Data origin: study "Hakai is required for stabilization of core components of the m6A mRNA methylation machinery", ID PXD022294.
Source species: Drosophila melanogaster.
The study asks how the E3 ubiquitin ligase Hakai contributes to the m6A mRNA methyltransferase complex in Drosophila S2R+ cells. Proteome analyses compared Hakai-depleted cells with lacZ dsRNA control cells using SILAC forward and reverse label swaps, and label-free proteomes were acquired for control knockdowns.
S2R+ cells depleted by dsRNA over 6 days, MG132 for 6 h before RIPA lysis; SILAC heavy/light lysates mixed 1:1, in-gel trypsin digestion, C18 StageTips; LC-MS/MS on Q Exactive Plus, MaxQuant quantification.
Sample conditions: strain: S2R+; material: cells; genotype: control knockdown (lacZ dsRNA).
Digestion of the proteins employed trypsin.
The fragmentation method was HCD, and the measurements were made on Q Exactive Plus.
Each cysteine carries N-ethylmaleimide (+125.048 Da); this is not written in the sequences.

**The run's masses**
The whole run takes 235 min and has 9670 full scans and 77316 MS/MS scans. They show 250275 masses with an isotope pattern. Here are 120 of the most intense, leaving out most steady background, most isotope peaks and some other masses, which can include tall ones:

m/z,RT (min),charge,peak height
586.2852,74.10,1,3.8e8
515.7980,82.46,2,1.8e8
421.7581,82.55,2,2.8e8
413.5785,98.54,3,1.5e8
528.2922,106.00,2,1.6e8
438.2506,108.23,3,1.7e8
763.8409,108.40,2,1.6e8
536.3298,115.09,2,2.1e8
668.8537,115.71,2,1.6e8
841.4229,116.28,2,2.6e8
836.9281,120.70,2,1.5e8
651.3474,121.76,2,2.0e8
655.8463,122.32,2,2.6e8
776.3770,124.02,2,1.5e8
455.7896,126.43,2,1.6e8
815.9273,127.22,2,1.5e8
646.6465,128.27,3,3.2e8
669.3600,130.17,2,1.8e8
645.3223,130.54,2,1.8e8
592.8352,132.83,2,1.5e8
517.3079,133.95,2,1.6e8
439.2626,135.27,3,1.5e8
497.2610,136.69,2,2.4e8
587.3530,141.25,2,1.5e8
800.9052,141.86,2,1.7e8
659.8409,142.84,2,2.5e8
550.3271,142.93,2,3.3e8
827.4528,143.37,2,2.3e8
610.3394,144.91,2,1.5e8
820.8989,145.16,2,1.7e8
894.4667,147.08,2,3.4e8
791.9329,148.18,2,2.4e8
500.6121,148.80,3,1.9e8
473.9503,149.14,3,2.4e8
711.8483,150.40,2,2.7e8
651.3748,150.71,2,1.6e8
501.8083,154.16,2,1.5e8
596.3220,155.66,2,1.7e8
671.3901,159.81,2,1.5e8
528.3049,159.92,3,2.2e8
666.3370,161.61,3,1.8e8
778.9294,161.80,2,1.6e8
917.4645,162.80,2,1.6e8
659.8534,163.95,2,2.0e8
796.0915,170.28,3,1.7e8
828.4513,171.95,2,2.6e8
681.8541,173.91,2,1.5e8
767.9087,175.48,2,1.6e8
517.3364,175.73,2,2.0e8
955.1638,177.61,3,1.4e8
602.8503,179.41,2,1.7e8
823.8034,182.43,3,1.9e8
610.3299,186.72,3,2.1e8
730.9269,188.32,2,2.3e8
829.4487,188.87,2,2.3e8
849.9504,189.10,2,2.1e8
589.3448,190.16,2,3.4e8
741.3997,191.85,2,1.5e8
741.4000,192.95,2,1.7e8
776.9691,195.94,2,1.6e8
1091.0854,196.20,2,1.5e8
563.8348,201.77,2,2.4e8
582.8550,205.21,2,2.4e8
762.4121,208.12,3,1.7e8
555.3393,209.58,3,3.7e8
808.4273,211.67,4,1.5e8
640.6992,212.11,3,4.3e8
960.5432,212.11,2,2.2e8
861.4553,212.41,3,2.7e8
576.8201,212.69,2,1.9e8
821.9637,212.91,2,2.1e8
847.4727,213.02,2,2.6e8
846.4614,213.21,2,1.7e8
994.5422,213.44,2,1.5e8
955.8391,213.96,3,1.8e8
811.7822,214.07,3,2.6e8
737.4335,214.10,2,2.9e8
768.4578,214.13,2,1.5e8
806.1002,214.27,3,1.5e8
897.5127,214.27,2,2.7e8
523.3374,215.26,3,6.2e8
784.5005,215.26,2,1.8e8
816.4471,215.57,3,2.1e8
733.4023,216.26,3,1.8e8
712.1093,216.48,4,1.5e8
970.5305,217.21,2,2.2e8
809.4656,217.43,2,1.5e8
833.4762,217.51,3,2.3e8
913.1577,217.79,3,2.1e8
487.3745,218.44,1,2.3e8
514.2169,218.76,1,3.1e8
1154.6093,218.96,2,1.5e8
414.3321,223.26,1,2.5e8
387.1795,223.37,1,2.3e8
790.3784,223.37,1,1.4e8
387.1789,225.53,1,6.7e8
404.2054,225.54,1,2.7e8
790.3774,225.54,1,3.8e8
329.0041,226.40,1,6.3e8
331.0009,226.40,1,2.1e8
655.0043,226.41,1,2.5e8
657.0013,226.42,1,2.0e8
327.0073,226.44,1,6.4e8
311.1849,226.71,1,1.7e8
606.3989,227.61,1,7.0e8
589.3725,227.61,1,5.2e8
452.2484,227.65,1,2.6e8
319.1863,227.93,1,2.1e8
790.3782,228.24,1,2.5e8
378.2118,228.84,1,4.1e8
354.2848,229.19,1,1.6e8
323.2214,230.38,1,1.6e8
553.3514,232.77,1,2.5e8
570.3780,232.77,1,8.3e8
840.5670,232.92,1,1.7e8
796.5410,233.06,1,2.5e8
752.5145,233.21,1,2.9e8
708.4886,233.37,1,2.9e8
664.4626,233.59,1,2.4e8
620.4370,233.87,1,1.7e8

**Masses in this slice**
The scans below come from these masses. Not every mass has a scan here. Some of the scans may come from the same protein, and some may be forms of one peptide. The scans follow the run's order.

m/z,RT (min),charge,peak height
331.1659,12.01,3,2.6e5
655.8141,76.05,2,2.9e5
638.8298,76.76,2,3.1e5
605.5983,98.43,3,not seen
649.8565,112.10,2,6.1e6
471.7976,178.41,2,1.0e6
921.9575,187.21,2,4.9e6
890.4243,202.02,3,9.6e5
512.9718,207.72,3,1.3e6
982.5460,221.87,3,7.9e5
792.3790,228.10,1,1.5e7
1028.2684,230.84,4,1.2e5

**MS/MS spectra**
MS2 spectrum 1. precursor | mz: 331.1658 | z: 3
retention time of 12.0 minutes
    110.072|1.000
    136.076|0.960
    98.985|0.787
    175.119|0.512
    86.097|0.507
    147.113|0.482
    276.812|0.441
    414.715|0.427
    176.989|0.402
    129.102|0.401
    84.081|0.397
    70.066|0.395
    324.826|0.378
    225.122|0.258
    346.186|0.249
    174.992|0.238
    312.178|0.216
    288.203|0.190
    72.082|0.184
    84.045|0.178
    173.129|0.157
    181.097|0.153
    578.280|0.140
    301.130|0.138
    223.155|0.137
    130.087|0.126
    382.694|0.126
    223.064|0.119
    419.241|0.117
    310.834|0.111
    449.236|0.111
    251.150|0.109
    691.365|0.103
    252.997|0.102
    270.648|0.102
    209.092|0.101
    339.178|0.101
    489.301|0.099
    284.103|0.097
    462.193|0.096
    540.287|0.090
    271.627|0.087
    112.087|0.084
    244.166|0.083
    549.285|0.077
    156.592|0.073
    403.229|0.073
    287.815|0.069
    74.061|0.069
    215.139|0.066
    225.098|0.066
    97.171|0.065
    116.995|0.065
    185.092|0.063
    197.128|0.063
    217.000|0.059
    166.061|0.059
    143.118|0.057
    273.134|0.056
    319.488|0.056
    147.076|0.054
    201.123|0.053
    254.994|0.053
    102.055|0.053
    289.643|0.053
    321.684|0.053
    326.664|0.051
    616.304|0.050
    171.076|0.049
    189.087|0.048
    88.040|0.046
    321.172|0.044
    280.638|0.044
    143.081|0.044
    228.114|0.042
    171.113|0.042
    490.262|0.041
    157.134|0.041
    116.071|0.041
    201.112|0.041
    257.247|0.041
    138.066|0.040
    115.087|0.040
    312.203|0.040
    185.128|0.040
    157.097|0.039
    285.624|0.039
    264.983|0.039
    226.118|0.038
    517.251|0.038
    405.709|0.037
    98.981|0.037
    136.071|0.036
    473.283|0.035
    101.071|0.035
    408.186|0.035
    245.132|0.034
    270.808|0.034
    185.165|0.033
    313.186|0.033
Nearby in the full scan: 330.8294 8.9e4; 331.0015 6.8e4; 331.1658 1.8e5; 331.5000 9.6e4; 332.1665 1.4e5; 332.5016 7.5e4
Possible peptides:
1. YHLEHHR, 0.99
Protein: Sphingolipid delta(4)-desaturase DES1 (ifc, Q94515)
Ion assignments: immonium E-H2O 84.045, immonium L/I 86.097, immonium E 102.055, immonium H 110.072, immonium R-NH3 112.087, immonium Y 136.076, y2++ 156.592, y1+ 175.119, y3++ 225.122, a2+ 273.134, y6+++ 276.812, y4-H2O++ 280.638, y4++ 289.643, b2+ 301.130, y2+ 312.178, y5++ 346.186, y6-H2O++ 405.709, y6++ 414.715, y3+ 449.236, int. HLEH 517.251, y4+ 578.280, y5+ 691.365

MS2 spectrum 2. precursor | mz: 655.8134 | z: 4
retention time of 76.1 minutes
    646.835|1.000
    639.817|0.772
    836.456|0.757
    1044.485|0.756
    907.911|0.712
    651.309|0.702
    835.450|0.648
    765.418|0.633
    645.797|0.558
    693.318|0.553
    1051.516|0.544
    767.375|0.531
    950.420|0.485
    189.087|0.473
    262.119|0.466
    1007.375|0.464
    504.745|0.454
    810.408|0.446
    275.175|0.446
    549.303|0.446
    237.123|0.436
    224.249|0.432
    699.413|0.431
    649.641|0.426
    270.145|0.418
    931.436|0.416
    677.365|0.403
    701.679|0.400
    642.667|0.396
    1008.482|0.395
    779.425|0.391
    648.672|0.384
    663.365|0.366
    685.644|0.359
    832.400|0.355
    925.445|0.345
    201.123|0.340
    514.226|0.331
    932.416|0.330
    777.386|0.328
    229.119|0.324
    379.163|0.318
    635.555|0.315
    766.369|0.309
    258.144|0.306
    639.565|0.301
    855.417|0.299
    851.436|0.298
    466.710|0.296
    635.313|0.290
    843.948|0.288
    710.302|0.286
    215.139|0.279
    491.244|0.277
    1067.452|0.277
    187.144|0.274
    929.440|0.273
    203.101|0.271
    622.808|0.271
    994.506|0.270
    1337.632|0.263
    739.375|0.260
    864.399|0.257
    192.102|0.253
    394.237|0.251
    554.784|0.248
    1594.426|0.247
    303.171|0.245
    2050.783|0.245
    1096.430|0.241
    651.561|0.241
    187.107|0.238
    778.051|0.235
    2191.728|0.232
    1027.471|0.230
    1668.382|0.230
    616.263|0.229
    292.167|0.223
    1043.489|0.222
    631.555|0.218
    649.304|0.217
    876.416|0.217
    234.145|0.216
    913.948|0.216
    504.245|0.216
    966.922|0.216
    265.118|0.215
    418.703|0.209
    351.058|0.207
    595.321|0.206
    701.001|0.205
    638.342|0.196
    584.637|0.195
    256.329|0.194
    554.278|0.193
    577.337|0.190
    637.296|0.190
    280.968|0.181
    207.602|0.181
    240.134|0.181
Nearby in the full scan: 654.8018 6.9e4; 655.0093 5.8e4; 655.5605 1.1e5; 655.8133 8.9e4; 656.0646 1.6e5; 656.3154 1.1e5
Possible peptides: no reliable match

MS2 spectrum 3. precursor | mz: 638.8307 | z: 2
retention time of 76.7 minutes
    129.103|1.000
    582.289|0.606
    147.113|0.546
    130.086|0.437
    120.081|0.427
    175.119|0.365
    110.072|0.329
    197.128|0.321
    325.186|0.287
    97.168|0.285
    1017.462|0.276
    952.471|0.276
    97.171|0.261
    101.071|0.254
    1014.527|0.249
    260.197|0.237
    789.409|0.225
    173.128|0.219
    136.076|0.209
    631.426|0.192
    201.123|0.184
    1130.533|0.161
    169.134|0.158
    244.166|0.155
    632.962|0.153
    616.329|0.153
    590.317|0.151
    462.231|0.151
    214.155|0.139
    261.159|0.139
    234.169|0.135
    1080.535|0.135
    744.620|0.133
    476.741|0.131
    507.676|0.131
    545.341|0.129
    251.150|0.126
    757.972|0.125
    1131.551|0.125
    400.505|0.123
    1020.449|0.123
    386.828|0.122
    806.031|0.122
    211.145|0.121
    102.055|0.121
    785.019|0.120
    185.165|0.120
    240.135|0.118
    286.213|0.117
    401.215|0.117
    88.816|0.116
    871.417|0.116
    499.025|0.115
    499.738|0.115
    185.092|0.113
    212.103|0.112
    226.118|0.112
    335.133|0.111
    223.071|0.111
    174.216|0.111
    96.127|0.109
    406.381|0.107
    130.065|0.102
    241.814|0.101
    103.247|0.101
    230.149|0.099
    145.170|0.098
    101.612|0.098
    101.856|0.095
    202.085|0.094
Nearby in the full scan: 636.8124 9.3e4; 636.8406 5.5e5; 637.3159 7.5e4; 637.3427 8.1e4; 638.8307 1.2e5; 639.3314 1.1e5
Possible peptides: not identified

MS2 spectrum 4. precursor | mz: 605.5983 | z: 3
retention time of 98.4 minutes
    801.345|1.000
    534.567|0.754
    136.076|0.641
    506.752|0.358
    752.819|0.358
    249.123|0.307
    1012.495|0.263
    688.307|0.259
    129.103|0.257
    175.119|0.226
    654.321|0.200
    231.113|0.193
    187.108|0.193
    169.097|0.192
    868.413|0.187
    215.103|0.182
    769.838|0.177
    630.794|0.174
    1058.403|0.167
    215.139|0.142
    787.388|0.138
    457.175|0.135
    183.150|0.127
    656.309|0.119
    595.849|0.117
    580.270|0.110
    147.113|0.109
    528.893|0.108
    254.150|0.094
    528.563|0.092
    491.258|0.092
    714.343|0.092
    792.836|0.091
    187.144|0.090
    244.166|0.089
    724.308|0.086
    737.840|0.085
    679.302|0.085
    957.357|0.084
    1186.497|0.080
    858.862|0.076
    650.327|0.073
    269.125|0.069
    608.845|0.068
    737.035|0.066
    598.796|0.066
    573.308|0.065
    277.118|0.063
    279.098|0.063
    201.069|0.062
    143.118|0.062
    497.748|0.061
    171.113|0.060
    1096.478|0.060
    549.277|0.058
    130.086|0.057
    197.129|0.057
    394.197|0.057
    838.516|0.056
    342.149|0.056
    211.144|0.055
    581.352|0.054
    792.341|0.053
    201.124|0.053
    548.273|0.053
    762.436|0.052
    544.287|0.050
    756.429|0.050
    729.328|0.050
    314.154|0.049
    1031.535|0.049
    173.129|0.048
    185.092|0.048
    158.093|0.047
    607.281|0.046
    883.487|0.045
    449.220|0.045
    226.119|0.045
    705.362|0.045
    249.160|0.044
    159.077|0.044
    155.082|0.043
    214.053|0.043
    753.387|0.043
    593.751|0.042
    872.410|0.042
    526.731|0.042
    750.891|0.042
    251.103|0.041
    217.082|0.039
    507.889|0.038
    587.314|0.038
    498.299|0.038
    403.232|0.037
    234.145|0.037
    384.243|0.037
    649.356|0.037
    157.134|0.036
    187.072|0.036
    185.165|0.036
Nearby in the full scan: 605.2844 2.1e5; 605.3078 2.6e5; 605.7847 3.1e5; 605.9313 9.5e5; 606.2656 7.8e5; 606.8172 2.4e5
Possible peptides:
1. EFYDTM(ox)PQHTSWTR, 0.99
Protein: Sphingolipid delta(4)-desaturase DES1 (ifc, Q94515)
Ion assignments: immonium Y 136.076, y1-NH3+ 158.093, y1+ 175.119, a2+ 249.123, b2+ 277.118, y6++ 394.197, y7-H2O++ 449.220, y8-H2O++ 497.748, y8++ 506.752, y9-CH4SO++ 548.273, y4+ 549.277, y9++ 580.270, y10-CH4SO++ 598.796, y10++ 630.794, y5+ 650.327, y11-CH4SO++ 656.309, y11-H2O++ 679.302, y11++ 688.307, y12-CH4SO++ 737.840, y12++ 769.838, y6+ 787.388, y8+ 1012.495
Another precursor seems to contribute: LCDVYGTSAR (2+, m/z 605.28): b2+ 342.149, b3+ 457.175, y5+ 491.258, y6+ 654.321, y7+ 753.387, y8+ 868.413, y9+ 1096.478

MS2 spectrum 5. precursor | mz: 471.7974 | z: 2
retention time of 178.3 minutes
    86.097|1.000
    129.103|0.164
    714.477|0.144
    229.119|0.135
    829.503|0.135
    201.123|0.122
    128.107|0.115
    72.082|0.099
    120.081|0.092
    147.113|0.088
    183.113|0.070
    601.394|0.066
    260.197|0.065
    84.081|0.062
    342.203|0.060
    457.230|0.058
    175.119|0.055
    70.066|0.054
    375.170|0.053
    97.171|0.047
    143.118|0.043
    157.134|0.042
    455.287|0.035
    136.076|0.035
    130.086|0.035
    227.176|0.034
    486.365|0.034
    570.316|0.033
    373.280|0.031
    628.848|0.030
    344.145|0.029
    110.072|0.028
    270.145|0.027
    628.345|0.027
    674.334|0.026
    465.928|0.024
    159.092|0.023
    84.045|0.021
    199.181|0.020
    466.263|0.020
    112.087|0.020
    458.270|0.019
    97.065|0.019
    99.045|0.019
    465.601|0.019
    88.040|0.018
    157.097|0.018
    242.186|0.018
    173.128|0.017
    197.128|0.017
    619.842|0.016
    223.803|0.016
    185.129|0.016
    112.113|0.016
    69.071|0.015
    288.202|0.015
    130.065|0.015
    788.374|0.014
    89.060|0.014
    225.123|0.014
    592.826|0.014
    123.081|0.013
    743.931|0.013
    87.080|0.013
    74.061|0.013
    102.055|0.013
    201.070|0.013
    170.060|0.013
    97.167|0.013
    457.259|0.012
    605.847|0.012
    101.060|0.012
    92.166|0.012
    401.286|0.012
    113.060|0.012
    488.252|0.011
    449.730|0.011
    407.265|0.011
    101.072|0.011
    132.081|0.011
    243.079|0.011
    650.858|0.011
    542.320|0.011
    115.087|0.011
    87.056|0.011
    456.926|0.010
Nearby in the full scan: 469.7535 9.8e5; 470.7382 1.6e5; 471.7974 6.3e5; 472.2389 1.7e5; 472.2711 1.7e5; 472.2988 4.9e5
Possible peptides:
1. LDIDLILK, 0.99
Protein: Inositol 1,4,5-trisphosphate receptor (Itpr, P29993)
Ion assignments: immonium K-NH3 84.081, immonium L/I 86.097, immonium D 88.040, y1-H2O+ 129.103, y1-NH3+ 130.086, y1+ 147.113, int. LI-CO 199.181, a2+ 201.123, int. LI 227.176, b2+ 229.119, y2-H2O+ 242.186, y2+ 260.197, b3+ 342.203, int. DID 344.145, y3+ 373.280, int. IDLI 455.287, b4+ 457.230, y4+ 486.365, a5+ 542.320, b5+ 570.316, y5+ 601.394, y6+ 714.477, y7+ 829.503

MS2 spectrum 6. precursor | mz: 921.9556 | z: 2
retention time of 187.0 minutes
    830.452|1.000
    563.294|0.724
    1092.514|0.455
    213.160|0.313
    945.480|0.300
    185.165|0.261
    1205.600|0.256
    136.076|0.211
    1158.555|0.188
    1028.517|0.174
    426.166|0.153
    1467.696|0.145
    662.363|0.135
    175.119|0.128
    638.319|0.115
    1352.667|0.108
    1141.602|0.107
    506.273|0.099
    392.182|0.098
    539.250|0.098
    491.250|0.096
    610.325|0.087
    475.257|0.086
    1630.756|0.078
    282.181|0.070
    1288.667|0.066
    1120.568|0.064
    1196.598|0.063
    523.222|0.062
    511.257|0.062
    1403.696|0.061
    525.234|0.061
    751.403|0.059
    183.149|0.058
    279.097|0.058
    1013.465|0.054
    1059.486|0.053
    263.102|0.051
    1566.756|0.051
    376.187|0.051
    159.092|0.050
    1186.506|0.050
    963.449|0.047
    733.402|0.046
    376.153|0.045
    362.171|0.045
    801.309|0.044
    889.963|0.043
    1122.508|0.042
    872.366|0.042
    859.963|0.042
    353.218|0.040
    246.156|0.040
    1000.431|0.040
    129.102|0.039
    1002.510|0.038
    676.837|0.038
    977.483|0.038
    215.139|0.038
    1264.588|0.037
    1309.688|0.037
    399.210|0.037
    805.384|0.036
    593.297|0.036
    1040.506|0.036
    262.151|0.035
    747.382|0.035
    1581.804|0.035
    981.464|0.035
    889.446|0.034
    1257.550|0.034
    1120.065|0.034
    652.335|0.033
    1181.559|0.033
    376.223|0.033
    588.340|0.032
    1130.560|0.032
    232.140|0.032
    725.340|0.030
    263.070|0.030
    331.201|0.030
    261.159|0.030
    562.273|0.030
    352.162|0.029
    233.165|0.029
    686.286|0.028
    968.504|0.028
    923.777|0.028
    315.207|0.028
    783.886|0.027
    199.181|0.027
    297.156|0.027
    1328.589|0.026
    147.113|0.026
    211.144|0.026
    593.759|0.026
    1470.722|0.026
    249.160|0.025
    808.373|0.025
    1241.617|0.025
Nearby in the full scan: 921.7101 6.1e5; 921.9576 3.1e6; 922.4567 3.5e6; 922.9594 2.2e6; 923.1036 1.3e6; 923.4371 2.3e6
Possible peptides:
1. VLYDFIM(ox)DPAVGPYAR, 0.99
Protein: Sphingolipid delta(4)-desaturase DES1 (ifc, Q94515)
Ion assignments: immonium Y 136.076, y1+ 175.119, a2+ 185.165, b2+ 213.160, int. FI-CO 233.165, y2+ 246.156, int. FI 261.159, int. M(ox)D 263.070, int. DF 263.102, int. YD 279.097, int. IM(ox)D 376.153, int. DFI 376.187, b3+ 376.223, int. LYD 392.182, int. YDF 426.166, b4+ 491.250, y4+ 506.273, int. DFIM(ox) 523.222, int. LYDF 539.250, y5+ 563.294, a5+ 610.325, b5+ 638.319, y6+ 662.363, y12++ 676.837, y13-H2O++ 725.340, y7+ 733.402, b6+ 751.403, y8+ 830.452, prec-CH4SO++ 889.963, y9+ 945.480, b8+ 1013.465, y10-CH4SO+ 1028.517, y10+ 1092.514, y11-CH4SO+ 1141.602, b10+ 1181.559, y11+ 1205.600, y12-CH4SO+ 1288.667, y12+ 1352.667, y13-CH4SO+ 1403.696, y13+ 1467.696, y14-CH4SO+ 1566.756, y14+ 1630.756

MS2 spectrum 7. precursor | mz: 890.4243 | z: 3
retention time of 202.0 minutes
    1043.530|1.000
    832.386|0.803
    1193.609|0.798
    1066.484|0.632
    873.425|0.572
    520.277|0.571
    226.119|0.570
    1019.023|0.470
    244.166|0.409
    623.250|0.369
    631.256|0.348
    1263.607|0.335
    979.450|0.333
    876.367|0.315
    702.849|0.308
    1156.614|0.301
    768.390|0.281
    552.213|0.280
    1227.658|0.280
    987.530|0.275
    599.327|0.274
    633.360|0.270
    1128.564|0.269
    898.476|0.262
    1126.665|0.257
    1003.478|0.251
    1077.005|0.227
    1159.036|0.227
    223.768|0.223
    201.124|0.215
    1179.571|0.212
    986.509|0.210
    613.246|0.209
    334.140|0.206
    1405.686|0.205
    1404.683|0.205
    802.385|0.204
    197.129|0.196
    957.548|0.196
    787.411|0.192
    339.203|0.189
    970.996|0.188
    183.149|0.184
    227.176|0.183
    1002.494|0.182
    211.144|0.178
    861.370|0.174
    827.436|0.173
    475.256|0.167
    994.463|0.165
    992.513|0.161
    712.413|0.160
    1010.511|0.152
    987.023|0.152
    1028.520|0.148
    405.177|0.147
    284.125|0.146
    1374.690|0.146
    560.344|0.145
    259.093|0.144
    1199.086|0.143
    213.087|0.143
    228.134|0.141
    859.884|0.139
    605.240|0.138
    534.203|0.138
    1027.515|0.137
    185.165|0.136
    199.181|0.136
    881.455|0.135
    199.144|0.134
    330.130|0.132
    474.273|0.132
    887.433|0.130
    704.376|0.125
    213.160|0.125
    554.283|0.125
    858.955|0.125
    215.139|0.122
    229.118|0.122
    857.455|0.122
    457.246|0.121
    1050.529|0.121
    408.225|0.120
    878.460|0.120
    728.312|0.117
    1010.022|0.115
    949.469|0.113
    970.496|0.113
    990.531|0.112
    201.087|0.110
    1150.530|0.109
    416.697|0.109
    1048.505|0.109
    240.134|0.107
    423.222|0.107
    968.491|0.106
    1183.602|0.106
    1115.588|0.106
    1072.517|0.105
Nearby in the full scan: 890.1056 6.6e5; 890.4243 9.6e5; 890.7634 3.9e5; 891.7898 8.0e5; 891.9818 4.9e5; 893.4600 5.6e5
Possible peptides: unknown
Part of the spectrum fits: TAEEEAPPPLDLPQISFPDM(ox)ASAPK (3+, m/z 889.77): y2+ 244.166, b6+ 631.256, b7+ 728.312, y8+ 832.386, y9+ 979.450, y10+ 1066.484, b11+ 1150.530, y11+ 1179.571, b12+ 1263.607, y13+ 1404.683

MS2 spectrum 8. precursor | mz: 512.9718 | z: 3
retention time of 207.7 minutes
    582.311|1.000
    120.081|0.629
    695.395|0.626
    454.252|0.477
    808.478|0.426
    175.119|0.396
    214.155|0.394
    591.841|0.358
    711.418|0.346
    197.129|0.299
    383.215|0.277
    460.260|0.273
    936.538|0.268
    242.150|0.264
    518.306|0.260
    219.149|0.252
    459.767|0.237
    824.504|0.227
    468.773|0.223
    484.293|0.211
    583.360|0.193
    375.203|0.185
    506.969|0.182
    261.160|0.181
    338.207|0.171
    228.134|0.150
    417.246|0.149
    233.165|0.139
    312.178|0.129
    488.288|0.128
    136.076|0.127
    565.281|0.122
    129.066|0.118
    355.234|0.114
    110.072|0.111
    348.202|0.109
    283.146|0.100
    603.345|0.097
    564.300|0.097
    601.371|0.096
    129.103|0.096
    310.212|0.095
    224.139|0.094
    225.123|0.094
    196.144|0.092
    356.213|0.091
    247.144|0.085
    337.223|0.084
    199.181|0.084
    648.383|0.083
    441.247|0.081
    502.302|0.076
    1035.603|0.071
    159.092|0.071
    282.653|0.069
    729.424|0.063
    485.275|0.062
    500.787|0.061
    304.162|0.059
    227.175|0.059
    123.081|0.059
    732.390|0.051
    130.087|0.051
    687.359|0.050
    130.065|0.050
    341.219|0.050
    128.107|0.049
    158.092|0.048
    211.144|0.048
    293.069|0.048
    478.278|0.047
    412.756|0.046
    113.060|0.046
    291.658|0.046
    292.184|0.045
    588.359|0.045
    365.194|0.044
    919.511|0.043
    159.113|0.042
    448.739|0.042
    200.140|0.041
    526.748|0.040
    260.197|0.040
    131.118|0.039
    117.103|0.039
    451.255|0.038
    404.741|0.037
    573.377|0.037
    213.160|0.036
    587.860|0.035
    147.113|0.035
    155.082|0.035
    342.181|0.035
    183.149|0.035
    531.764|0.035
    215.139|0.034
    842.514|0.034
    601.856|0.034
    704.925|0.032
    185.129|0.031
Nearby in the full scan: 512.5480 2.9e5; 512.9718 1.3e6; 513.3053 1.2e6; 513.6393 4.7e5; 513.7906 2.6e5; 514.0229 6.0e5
Possible peptides:
1. QLIFVQLLQAAHR, 0.99
Protein: Inositol 1,4,5-trisphosphate receptor (Itpr, P29993)
Ion assignments: immonium H 110.072, immonium F 120.081, y1-NH3+ 158.092, y1+ 175.119, int. LI-CO 199.181, int. VQ-CO 200.140, a2+ 214.155, int. FV-CO 219.149, b2-H2O+ 224.139, b2-NH3+ 225.123, int. LI 227.175, int. VQ 228.134, int. IF-CO 233.165, b2+ 242.150, int. FV 247.144, int. IF 261.160, y5-NH3++ 283.146, y5++ 291.658, y2+ 312.178, b3-H2O+ 337.223, b3-NH3+ 338.207, int. VQL 341.219, y6++ 348.202, b3+ 355.234, int. FVQ 375.203, y3+ 383.215, y7++ 404.741, y4+ 454.252, y8-NH3++ 460.260, y8++ 468.773, b4-H2O+ 484.293, b4-NH3+ 485.275, int. IFVQ 488.288, b4+ 502.302, prec-H2O+++ 506.969, y9++ 518.306, y5-NH3+ 565.281, a5+ 573.377, y5+ 582.311, b5-H2O+ 583.360, y10++ 591.841, b5+ 601.371, y11++ 648.383, y6+ 695.395, y12++ 704.925, b6-H2O+ 711.418, b6+ 729.424, y7+ 808.478, b7-H2O+ 824.504, b7+ 842.514, y8-NH3+ 919.511, y8+ 936.538, y9+ 1035.603

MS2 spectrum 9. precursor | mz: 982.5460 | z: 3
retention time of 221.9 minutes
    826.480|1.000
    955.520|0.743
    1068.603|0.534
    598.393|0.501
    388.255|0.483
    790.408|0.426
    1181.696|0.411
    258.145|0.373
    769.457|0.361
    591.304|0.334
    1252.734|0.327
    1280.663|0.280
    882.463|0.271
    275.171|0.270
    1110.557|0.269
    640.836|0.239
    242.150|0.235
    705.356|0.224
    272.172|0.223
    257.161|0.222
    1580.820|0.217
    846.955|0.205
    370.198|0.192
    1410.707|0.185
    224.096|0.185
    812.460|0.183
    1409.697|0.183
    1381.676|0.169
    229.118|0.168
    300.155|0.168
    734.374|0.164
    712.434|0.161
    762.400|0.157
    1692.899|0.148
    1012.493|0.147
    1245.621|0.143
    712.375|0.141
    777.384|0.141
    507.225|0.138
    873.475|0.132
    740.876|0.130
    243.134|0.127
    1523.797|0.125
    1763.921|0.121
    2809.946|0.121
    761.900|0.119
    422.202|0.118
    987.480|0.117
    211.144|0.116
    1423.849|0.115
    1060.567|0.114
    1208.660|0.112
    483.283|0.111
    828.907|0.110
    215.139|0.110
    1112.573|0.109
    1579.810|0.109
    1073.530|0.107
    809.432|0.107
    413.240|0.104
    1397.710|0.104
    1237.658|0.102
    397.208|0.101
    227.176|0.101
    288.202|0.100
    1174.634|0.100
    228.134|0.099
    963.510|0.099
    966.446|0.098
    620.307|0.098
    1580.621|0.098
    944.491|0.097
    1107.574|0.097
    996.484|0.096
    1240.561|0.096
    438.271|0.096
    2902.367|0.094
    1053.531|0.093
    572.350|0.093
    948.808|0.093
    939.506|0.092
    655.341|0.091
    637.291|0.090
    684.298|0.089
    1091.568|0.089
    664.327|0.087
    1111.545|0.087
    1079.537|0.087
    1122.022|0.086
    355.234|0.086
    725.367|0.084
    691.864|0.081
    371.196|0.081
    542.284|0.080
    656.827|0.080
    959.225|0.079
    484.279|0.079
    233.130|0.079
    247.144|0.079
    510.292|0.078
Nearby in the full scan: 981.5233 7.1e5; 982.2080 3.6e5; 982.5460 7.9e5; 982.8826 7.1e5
Possible peptides:
1. SVHSPNIFVEAVELGIALLEGGNPIIQK as its M+1 isotope, 0.99
Protein: Inositol 1,4,5-trisphosphate receptor (Itpr, P29993)
Ion assignments: int. PI 211.144, int. EL-CO 215.139, int. LL 227.176, int. NI 228.134, int. VE 229.118, int. IQ 242.150, int. EL 243.134, int. FV 247.144, y2-H2O+ 257.161, y2-NH3+ 258.145, y2+ 275.171, int. VEA 300.155, int. IIQ 355.234, y3+ 388.255, int. AVEL 413.240, int. NPII 438.271, b11++ 591.304, y5+ 598.393, b12++ 640.836, b13++ 705.356, y6+ 712.434, b14++ 761.900, b14++ isotope 762.400, y7+ 769.457, b15++ 790.408, y8+ 826.480, b16++ 846.955, y9+ 955.520, b9-H2O+ 963.510, y10+ 1068.603, b10+ 1110.557, y11+ 1181.696, y12+ 1252.734, b12+ 1280.663, b13+ 1409.697, b13+ isotope 1410.707, b15+ 1579.810, b15+ isotope 1580.820, b16+ 1692.899, b17+ 1763.921

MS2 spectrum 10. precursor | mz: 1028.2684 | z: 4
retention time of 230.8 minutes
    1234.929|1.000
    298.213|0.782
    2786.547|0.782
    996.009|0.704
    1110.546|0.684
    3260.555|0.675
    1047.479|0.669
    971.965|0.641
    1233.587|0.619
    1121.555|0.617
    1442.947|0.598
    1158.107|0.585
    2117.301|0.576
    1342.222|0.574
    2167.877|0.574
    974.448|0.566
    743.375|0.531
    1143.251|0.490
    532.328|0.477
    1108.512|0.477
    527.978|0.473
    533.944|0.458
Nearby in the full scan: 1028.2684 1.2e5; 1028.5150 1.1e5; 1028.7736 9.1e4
Possible peptides: none found

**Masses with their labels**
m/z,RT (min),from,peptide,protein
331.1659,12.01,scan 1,YHLEHHR,ifc
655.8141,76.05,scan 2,unknown,-
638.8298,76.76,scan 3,unknown,-
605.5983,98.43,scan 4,EFYDTM(ox)PQHTSWTR,ifc
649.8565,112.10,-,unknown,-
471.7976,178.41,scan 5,LDIDLILK,Itpr
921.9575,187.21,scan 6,VLYDFIM(ox)DPAVGPYAR,ifc
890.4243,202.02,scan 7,unknown,-
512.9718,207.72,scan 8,QLIFVQLLQAAHR,Itpr
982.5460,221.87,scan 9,SVHSPNIFVEAVELGIALLEGGNPIIQK as its M+1 isotope,Itpr
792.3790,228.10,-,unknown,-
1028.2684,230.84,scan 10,unknown,-

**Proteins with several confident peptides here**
- Scans 1, 4 and 6: 3 peptides of Sphingolipid delta(4)-desaturase DES1 (ifc, Q94515). These scans cover residues 127-133 and 282-311 of its 321 residues.
- Scans 5, 8 and 9: 3 peptides of Inositol 1,4,5-trisphosphate receptor (Itpr, P29993). These scans cover residues 822-829, 1609-1621 and 1877-1904 of its 2838 residues.